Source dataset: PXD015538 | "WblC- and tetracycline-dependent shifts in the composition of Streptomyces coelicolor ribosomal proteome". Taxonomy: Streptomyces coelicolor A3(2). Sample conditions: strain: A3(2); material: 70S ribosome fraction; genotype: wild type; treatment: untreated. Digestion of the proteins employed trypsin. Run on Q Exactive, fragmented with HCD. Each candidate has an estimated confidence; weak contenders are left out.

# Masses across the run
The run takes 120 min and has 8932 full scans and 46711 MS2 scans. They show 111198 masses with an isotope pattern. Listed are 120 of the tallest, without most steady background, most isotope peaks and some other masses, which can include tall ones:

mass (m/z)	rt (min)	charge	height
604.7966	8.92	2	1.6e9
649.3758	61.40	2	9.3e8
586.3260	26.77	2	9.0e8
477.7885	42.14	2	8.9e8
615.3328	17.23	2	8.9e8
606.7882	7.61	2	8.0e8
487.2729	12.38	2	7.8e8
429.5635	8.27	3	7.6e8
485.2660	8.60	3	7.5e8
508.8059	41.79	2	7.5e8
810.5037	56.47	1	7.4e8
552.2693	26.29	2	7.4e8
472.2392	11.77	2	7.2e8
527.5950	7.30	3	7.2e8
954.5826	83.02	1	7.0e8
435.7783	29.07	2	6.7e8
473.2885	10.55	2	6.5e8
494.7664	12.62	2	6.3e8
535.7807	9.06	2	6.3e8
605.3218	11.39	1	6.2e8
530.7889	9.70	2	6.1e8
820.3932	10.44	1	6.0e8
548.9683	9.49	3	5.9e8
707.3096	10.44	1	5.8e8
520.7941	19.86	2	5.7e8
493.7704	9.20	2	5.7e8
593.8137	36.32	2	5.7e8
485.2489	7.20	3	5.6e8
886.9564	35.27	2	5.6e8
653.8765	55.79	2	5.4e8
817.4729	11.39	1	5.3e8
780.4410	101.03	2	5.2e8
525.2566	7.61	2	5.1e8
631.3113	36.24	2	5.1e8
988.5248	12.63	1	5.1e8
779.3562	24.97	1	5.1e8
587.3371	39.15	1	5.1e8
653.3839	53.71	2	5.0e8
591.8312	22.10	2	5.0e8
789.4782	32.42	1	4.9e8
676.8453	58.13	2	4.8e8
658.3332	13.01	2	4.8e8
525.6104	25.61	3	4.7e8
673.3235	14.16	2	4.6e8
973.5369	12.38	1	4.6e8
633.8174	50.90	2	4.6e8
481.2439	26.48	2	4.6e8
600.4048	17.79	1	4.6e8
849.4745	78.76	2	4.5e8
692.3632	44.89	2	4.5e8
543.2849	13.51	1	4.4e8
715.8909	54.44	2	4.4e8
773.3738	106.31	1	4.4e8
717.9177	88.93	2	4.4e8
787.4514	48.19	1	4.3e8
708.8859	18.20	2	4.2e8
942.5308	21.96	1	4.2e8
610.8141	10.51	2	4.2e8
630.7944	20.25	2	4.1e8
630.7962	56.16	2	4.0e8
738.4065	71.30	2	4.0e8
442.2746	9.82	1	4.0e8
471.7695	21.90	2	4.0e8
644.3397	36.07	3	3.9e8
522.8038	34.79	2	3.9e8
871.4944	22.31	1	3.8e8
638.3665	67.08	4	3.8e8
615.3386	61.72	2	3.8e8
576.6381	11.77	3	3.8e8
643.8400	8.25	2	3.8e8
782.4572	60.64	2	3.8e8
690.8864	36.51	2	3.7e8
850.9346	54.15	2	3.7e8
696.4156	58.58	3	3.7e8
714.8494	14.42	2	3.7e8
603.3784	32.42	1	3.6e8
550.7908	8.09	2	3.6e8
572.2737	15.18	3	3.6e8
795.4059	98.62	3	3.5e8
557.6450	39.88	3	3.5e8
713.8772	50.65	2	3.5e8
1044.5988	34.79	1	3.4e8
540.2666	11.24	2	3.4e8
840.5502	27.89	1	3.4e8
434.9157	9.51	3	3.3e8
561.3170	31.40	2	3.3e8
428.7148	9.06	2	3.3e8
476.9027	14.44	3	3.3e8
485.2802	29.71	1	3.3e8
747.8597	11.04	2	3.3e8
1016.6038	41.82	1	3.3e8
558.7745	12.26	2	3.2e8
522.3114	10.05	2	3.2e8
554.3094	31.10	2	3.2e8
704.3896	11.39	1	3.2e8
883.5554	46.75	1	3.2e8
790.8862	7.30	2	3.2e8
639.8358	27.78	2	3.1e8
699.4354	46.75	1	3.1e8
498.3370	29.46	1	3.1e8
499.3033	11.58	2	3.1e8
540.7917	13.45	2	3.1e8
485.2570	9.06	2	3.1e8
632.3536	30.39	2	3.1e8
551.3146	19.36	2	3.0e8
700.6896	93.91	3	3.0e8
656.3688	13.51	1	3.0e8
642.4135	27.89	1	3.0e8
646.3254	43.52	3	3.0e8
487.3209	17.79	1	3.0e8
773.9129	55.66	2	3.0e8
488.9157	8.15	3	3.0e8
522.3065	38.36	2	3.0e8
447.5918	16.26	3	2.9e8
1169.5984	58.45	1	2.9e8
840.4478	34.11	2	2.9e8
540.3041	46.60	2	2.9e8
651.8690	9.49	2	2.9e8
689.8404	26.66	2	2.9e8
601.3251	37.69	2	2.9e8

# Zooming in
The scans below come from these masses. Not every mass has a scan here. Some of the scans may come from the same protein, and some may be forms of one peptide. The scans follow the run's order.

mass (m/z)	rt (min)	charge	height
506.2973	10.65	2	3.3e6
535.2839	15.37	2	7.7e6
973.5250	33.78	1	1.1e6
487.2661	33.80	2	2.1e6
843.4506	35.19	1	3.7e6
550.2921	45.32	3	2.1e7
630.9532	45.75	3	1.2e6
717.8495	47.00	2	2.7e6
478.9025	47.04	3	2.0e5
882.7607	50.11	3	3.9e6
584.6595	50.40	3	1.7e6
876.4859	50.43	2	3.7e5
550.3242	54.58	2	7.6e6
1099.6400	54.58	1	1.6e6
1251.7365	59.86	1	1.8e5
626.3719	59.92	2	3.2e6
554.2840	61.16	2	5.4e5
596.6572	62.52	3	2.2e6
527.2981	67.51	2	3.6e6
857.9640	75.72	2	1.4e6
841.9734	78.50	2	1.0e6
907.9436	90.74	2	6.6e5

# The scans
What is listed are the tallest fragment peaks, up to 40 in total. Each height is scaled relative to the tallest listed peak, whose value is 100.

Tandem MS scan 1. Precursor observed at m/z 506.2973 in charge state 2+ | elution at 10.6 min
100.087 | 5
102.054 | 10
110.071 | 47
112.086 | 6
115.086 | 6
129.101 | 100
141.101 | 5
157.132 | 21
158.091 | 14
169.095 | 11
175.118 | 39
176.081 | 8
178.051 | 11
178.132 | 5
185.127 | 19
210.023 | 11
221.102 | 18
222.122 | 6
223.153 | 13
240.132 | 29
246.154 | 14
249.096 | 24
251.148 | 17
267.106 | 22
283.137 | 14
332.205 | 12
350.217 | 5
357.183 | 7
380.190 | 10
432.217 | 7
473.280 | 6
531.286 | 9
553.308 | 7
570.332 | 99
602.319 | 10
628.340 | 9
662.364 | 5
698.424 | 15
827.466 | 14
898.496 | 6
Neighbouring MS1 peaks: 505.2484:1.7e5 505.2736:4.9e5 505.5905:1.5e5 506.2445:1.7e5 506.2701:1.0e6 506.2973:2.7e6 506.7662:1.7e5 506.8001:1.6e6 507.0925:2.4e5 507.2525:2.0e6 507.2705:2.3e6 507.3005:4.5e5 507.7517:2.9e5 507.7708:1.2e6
Fragment assignments:
175.118 → y(1)
473.280 → y(4)
570.332 → y(5)
698.424 → y(6)
827.466 → y(7)
898.496 → y(8)
185.127 → b(2)
158.091 → y(1)-NH3
553.308 → y(5)-NH3
157.132 → a(2)
283.137 → int PAN
102.054 → E immonium
112.086 → R-NH3 immonium
Proposed sequence: LAEKPANLR (prob. 98%)

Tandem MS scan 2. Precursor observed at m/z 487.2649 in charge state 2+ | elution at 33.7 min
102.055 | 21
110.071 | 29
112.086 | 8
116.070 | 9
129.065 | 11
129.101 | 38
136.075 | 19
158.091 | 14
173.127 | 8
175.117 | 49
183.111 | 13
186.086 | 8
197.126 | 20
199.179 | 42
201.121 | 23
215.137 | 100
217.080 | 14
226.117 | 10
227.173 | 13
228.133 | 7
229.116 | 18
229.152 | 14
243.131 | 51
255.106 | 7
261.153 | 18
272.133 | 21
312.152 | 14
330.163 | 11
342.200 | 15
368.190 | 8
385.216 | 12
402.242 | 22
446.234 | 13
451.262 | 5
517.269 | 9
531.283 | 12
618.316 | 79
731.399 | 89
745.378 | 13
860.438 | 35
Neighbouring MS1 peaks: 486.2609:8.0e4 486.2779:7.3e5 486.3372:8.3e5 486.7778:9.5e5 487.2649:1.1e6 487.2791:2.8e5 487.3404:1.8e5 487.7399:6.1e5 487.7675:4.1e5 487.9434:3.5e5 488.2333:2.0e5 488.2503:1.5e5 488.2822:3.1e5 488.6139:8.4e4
Fragment assignments:
175.117 → y(1)
402.242 → y(3)
531.283 → y(4)
618.316 → y(5)
731.399 → y(6)
860.438 → y(7)
243.131 → b(2)
158.091 → y(1)-NH3
272.133 → y(2)-NH3
385.216 → y(3)-NH3
215.137 → a(2)
173.127 → int IS-CO
183.111 → int IS-H2O
201.121 → int IS
217.080 → int SE
228.133 → int LN
312.152 → int EIS-H2O
330.163 → int EIS
102.055 → E immonium
112.086 → R-NH3 immonium
Proposed sequence: IEISELNR (prob. 98%)

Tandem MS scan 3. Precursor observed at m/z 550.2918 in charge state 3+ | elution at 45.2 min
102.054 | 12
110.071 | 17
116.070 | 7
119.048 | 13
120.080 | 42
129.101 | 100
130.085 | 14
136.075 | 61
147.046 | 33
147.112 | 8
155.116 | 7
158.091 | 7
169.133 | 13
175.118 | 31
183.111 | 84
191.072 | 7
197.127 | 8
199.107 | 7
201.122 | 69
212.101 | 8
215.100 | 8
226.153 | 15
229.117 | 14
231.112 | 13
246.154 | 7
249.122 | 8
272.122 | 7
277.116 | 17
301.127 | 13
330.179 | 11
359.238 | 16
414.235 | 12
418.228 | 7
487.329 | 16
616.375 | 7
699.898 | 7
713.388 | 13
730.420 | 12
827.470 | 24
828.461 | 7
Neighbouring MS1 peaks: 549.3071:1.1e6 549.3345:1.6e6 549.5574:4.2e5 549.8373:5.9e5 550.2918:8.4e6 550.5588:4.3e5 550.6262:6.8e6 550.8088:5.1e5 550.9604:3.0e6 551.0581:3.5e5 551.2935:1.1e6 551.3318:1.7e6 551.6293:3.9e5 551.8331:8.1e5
Fragment assignments:
175.118 → y(1)
246.154 → y(2)
359.238 → y(3)
487.329 → y(4)
616.375 → y(5)
730.420 → y(6)
827.470 → y(7)
414.235 → y(7)²⁺
231.112 → b(2)
330.179 → b(3)
158.091 → y(1)-NH3
713.388 → y(6)-NH3
102.054 → E immonium
136.075 → Y immonium
Proposed sequence: VMVELSYPNEKIAR (prob. 75%) / something unlisted (prob. 25%)

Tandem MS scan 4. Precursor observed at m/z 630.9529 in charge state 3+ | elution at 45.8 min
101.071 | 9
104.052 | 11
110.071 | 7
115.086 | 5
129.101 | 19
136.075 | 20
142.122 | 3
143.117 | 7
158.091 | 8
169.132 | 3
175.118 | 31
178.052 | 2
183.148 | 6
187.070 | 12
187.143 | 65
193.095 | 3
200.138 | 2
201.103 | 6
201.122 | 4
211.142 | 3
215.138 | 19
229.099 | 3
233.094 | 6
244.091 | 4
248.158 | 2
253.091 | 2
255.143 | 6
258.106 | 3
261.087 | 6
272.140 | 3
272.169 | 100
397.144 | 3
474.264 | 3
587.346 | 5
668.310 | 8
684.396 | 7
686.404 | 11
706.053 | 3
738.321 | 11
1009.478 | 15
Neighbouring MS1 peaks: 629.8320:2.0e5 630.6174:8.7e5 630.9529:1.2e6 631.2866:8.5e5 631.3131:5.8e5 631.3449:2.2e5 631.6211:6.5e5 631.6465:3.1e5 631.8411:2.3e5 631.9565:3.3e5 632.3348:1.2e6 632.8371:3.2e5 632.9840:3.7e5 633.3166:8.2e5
Fragment assignments:
175.118 → y(1)
272.169 → y(2)
668.310 → y(6)
1009.478 → y(9)
215.138 → b(2)
158.091 → y(1)-NH3
255.143 → y(2)-NH3
187.143 → a(2)
187.070 → int EG
201.103 → int PM-CO
229.099 → int PM
233.094 → int ME-CO
244.091 → int GEG
253.091 → int HD
261.087 → int ME
397.144 → int GSHD
104.052 → M immonium
110.071 → H immonium
136.075 → Y immonium
Proposed sequence: TLMEGEGYPMIGSHDPR as its M+1 isotope (prob. 80%) / something unlisted (prob. 20%)

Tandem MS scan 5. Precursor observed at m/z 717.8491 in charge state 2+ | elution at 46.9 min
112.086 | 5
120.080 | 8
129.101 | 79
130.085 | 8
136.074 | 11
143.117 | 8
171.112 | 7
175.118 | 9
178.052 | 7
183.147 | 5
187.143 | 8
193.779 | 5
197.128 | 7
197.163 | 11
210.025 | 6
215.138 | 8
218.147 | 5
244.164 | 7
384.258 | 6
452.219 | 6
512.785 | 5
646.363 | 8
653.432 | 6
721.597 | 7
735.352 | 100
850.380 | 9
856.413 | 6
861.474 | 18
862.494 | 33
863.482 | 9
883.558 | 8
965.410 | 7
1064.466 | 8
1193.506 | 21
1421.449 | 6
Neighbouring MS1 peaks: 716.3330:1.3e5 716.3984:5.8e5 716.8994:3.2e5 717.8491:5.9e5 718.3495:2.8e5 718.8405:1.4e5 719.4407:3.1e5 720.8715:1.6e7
Fragment assignments:
175.118 → y(1)
452.219 → y(4)
735.352 → y(6)
850.380 → y(7)
965.410 → y(8)
1064.466 → y(9)
1193.506 → y(10)
112.086 → R-NH3 immonium
136.074 → Y immonium
Proposed sequence: KIEVDDPWGYGR (prob. 99%)

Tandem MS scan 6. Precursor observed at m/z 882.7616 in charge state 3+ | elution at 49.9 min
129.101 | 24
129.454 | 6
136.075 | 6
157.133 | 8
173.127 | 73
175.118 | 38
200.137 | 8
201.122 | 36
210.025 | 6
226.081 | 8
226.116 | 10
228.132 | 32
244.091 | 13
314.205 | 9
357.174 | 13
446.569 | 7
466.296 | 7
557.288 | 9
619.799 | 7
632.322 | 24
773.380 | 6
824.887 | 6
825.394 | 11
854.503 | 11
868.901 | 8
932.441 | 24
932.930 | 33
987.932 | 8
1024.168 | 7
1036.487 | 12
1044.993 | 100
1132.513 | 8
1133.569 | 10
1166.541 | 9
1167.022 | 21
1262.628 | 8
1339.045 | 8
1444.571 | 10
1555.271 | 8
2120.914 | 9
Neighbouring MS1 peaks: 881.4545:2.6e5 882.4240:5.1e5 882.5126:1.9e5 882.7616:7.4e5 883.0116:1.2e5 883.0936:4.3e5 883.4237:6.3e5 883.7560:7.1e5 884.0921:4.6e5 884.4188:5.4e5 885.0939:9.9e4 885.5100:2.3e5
Fragment assignments:
175.118 → y(1)
1262.628 → y(10)
824.887 → y(14)²⁺
932.441 → y(17)²⁺
1044.993 → y(19)²⁺
1166.541 → y(21)²⁺
201.122 → b(2)
314.205 → b(3)
557.288 → b(5)
1036.487 → y(19)-NH3²⁺
173.127 → a(2)
200.137 → int LN-CO
226.081 → int NE-H2O
226.116 → int PQ
228.132 → int LN
244.091 → int NE
357.174 → int LNE
136.075 → Y immonium
825.394 → y(14)²⁺ isotope
Proposed sequence: SILNEPQGASAAEDSYENELPVRR as its M+1 isotope (prob. 90%)

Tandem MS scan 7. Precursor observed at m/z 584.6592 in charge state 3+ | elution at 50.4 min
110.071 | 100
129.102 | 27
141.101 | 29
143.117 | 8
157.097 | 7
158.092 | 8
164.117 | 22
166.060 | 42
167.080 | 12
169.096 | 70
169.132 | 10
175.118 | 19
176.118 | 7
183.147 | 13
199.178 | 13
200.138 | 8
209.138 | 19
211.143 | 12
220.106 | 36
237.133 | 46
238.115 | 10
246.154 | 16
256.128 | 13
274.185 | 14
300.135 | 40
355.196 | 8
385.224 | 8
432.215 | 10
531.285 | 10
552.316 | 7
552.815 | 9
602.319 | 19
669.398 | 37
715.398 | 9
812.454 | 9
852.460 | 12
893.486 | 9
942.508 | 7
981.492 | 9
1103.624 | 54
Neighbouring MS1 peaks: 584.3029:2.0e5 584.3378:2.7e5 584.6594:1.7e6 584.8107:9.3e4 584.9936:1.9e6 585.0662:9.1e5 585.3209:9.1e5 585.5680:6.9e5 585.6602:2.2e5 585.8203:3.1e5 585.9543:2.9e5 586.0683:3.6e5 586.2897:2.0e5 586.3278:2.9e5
Fragment assignments:
175.118 → y(1)
274.185 → y(2)
669.398 → y(6)
893.486 → y(8)
1103.624 → y(10)
552.316 → y(10)²⁺
237.133 → b(2)
158.092 → y(1)-NH3
209.138 → a(2)
300.135 → int PAM
110.071 → H immonium
552.815 → y(10)²⁺ isotope
Proposed sequence: VHPAMIPLSHPLANVR (prob. 90%)

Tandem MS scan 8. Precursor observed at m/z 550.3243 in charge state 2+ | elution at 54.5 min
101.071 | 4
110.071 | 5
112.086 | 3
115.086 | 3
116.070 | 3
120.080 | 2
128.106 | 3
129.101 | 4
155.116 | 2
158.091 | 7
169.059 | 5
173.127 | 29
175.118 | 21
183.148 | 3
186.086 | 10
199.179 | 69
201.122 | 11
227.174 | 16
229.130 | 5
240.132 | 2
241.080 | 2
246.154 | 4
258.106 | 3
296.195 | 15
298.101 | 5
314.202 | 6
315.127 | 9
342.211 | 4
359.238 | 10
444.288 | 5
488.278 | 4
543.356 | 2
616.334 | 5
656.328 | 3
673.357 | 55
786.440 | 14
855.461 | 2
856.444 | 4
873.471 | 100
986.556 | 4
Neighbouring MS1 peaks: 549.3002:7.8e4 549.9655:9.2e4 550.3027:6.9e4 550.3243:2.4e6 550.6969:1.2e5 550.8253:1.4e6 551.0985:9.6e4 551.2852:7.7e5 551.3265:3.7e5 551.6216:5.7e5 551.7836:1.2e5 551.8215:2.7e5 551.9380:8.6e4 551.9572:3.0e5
Fragment assignments:
175.118 → y(1)
246.154 → y(2)
359.238 → y(3)
488.278 → y(4)
616.334 → y(5)
673.357 → y(6)
786.440 → y(7)
873.471 → y(8)
986.556 → y(9)
227.174 → b(2)
314.202 → b(3)
158.091 → y(1)-NH3
229.130 → y(2)-NH3
342.211 → y(3)-NH3
656.328 → y(6)-NH3
855.461 → y(8)-H2O
856.444 → y(8)-NH3
296.195 → b(3)-H2O
199.179 → a(2)
173.127 → int IS-CO
186.086 → int GQ
201.122 → int IS
258.106 → int QE
315.127 → int GQE
101.071 → Q immonium
112.086 → R-NH3 immonium
Proposed sequence: LISIGQELAR (prob. 99%)

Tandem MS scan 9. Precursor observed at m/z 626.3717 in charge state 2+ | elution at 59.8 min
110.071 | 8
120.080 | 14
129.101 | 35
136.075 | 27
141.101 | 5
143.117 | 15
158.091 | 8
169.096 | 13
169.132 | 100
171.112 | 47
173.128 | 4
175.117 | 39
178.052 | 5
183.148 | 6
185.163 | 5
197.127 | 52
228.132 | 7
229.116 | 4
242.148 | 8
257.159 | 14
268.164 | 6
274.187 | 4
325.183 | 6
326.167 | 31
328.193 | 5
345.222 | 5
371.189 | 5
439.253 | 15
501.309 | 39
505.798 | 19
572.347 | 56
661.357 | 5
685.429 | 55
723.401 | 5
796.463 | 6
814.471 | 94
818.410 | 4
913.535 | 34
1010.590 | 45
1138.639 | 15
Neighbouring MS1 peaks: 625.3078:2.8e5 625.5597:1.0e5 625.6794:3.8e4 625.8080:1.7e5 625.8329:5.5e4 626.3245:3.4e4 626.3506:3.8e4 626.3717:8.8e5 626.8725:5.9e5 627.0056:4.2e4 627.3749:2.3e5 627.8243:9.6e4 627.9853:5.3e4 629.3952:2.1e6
Fragment assignments:
175.117 → y(1)
274.187 → y(2)
345.222 → y(3)
501.309 → y(5)
572.347 → y(6)
685.429 → y(7)
814.471 → y(8)
913.535 → y(9)
1010.590 → y(10)
505.798 → y(10)²⁺
1138.639 → y(12)
171.112 → b(2)
242.148 → b(3)
158.091 → y(1)-NH3
257.159 → y(2)-NH3
328.193 → y(3)-NH3
796.463 → y(8)-H2O
143.117 → a(2)
141.101 → int AP-CO
169.096 → int AP
169.132 → int PV-CO
197.127 → int PV
228.132 → int AGV
229.116 → int VE
268.164 → int APV
325.183 → int GAPV
326.167 → int PVE
371.189 → int ELAG
439.253 → int PVEL
Proposed sequence: IGAPVELAGVAVR (prob. 99%)

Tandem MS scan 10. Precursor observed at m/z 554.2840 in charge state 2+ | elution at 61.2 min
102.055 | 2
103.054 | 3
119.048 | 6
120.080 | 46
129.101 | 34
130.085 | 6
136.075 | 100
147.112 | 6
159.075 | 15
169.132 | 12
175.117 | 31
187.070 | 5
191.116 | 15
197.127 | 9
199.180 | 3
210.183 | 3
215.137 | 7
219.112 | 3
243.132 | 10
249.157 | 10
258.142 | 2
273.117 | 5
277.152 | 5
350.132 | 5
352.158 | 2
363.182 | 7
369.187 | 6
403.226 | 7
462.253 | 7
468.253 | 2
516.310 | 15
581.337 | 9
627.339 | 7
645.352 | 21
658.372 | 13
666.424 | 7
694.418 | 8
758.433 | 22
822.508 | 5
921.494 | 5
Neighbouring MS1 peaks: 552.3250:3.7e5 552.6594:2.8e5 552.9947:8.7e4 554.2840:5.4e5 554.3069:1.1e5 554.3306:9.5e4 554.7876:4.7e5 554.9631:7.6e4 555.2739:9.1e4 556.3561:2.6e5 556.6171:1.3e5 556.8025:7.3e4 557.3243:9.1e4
Fragment assignments:
175.117 → y(1)
403.226 → y(3)
516.310 → y(4)
645.352 → y(5)
758.433 → y(6)
921.494 → y(7)
187.070 → b(2)
350.132 → b(3)
273.117 → y(2)-NH3
627.339 → y(5)-H2O
159.075 → a(2)
215.137 → int LE-CO
243.132 → int LE
249.157 → int YL-CO
277.152 → int YL
102.055 → E immonium
136.075 → Y immonium
Proposed sequence: DAYLELIDR (prob. 99%)

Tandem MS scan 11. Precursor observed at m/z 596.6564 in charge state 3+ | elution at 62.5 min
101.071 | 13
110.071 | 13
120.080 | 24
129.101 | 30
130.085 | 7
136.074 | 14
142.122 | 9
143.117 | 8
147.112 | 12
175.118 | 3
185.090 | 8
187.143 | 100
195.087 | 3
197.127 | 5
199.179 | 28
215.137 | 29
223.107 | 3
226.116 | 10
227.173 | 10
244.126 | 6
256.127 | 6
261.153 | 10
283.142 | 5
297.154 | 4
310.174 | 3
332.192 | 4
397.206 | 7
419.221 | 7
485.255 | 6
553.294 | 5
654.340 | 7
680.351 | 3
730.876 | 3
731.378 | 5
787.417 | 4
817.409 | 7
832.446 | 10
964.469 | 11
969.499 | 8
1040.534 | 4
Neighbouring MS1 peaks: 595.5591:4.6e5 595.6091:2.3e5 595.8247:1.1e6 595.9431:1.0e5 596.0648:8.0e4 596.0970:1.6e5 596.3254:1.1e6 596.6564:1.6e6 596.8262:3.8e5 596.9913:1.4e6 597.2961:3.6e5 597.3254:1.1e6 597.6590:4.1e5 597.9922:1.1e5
Fragment assignments:
147.112 → y(1)
261.153 → y(2)
332.192 → y(3)
419.221 → y(4)
832.446 → y(9)
969.499 → y(10)
485.255 → y(10)²⁺
1040.534 → y(11)
680.351 → y(14)²⁺
730.876 → y(15)²⁺
787.417 → y(16)²⁺
215.137 → b(2)
129.101 → y(1)-H2O
130.085 → y(1)-NH3
244.126 → y(2)-NH3
197.127 → b(2)-H2O
187.143 → a(2)
195.087 → int HG
110.071 → H immonium
120.080 → F immonium
731.378 → y(15)²⁺ isotope
Proposed sequence: TLITTAFAHGASVVSANK (prob. 99%)
Looks chimeric with: ILFYTGVSYK (2+, m/z 595.82): b(2) 227.173, y(2) 310.174, y(3) 397.206, y(5) 553.294, y(6) 654.340, y(8) 964.469

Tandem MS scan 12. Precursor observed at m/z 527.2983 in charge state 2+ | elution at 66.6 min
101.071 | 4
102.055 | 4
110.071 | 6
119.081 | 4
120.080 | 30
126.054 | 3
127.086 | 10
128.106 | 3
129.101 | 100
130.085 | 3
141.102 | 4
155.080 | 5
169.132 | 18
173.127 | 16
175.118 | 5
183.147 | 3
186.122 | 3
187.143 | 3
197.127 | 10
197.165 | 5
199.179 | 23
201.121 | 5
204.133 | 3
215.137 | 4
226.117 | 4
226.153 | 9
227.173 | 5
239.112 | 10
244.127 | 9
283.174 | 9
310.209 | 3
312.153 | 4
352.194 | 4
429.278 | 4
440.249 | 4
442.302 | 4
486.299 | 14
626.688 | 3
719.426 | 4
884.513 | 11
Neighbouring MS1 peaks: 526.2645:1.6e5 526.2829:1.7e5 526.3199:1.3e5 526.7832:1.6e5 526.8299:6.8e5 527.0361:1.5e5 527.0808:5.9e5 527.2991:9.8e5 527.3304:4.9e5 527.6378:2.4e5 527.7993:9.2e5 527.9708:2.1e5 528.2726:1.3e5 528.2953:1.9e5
Fragment assignments: -
Proposed sequence: no reliable match

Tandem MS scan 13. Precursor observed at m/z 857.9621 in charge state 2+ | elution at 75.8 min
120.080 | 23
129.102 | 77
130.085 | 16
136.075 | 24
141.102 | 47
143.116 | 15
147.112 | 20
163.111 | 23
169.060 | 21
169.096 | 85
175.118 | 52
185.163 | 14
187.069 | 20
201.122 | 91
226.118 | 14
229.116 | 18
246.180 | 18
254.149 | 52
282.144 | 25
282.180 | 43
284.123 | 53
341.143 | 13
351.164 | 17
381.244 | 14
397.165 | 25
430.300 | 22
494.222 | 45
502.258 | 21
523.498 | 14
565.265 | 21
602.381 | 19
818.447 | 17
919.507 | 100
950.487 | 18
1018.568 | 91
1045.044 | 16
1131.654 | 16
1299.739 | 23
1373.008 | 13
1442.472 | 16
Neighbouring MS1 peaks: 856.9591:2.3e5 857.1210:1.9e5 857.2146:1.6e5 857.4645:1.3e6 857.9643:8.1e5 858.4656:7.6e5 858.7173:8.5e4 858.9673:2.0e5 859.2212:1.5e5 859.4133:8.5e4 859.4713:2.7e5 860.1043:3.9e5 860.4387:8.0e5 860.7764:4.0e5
Fragment assignments:
147.112 → y(1)
246.180 → y(2)
430.300 → y(4)
602.381 → y(6)
818.447 → y(8)
919.507 → y(9)
1018.568 → y(10)
1131.654 → y(11)
1299.739 → y(13)
187.069 → b(2)
129.102 → y(1)-H2O
130.085 → y(1)-NH3
169.060 → b(2)-H2O
282.144 → b(3)-H2O
397.165 → b(4)-H2O
494.222 → b(5)-H2O
565.265 → b(6)-H2O
282.180 → int PAL
284.123 → int DPA
381.244 → int PALV
Proposed sequence: EGIDPALVTTDATALVK as its M+1 isotope (prob. 99%)

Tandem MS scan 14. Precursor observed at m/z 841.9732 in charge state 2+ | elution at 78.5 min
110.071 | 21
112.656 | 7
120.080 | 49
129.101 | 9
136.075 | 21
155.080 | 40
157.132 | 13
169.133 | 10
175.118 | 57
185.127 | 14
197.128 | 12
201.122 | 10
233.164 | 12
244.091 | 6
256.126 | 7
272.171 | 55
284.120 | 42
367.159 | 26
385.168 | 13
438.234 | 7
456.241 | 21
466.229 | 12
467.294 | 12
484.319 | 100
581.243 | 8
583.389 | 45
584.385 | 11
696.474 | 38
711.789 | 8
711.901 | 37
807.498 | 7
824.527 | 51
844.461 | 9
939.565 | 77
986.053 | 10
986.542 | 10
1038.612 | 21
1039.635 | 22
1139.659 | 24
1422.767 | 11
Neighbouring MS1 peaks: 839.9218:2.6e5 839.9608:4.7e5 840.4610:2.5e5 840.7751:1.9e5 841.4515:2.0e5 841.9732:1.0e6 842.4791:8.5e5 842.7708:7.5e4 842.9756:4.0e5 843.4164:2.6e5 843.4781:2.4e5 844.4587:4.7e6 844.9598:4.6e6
Fragment assignments:
175.118 → y(1)
484.319 → y(4)
583.389 → y(5)
696.474 → y(6)
824.527 → y(7)
939.565 → y(8)
1038.612 → y(9)
1139.659 → y(10)
1422.767 → y(13)
711.901 → y(13)²⁺
467.294 → y(4)-NH3
807.498 → y(7)-NH3
233.164 → a(2)
155.080 → int PG
169.133 → int VP-CO
197.128 → int VP
201.122 → int TV
244.091 → int DQ
284.120 → int PGE
385.168 → int PGET
456.241 → int VDQI
120.080 → F immonium
Proposed sequence: FIPGETVDQIVPIVR (prob. 99%)

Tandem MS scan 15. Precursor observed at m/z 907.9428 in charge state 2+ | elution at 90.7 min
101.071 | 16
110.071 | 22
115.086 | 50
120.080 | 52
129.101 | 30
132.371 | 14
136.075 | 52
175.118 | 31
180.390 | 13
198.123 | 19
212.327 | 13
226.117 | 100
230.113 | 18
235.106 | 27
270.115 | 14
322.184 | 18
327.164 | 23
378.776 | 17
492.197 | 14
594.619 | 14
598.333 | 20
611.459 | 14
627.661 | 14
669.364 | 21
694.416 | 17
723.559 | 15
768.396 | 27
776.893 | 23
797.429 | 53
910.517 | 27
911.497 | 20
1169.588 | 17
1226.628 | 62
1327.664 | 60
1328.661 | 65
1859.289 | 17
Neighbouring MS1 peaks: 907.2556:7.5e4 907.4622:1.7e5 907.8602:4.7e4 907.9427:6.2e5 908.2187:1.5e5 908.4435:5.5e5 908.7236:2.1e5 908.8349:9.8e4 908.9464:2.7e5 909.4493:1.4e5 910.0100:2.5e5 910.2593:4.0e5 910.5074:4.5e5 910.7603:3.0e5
Fragment assignments:
175.118 → y(1)
322.184 → y(2)
598.333 → y(4)
669.364 → y(5)
797.429 → y(6)
910.517 → y(7)
1169.588 → y(9)
1226.628 → y(10)
1327.664 → y(11)
776.893 → y(13)²⁺
768.396 → y(13)-NH3²⁺
235.106 → a(2)
198.123 → int PQ-CO
226.117 → int PQ
230.113 → int QT
327.164 → int PQT
101.071 → Q immonium
120.080 → F immonium
136.075 → Y immonium
1328.661 → y(11) isotope
Proposed sequence: DFPQTGC[Carbamidomethyl]VIQAYLFR (prob. 99%)

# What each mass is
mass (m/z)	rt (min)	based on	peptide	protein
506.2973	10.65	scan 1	LAEKPANLR	proline dehydrogenase (Q9Z560)
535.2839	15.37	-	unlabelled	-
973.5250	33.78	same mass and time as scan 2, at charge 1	IEISELNR	KRT1 of Homo sapiens (or a close relative), a contaminant
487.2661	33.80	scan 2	IEISELNR	KRT1 of Homo sapiens (or a close relative), a contaminant
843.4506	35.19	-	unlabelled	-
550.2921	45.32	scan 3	VMVELSYPNEKIAR (uncertain)	-
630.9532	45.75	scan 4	TLMEGEGYPMIGSHDPR as its M+1 isotope (uncertain)	proline dehydrogenase (Q9Z560), if the peptide is right
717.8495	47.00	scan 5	KIEVDDPWGYGR	ctaD1
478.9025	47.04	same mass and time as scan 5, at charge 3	KIEVDDPWGYGR	ctaD1
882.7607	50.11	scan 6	SILNEPQGASAAEDSYENELPVRR as its M+1 isotope	ctaD1
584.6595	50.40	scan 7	VHPAMIPLSHPLANVR	thrA
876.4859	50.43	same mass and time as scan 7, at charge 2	VHPAMIPLSHPLANVR	thrA
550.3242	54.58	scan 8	LISIGQELAR	proline dehydrogenase (Q9Z560)
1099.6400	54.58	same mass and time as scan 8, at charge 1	LISIGQELAR	proline dehydrogenase (Q9Z560)
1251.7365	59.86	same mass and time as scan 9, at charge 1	IGAPVELAGVAVR	thrA
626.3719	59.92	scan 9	IGAPVELAGVAVR	thrA
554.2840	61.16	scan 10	DAYLELIDR	proline dehydrogenase (Q9Z560)
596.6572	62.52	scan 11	TLITTAFAHGASVVSANK	thrA
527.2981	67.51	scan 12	unlabelled	-
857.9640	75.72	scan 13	EGIDPALVTTDATALVK as its M+1 isotope	thrA
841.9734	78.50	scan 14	FIPGETVDQIVPIVR	proline dehydrogenase (Q9Z560)
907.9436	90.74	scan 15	DFPQTGC[Carbamidomethyl]VIQAYLFR	proline dehydrogenase (Q9Z560)

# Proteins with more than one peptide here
- Scans 1, 8, 10, 14 and 15: 5 peptides of proline dehydrogenase (SCO5519, Q9Z560). These scans cover residues 32-46, 75-83, 154-168, 231-240 and 290-298 of its 308 residues. Scan 4 may belong here too.
- Scans 5 and 6: 2 peptides of Probable cytochrome c oxidase subunit 1-alpha (ctaD1, Q9X813). These scans cover residues 2-25 and 508-519 of its 578 residues.
- Scans 7, 9, 11 and 13: 4 peptides of Homoserine dehydrogenase (thrA, Q9ADB4). These scans cover residues 35-47, 54-70, 89-106 and 266-281 of its 429 residues.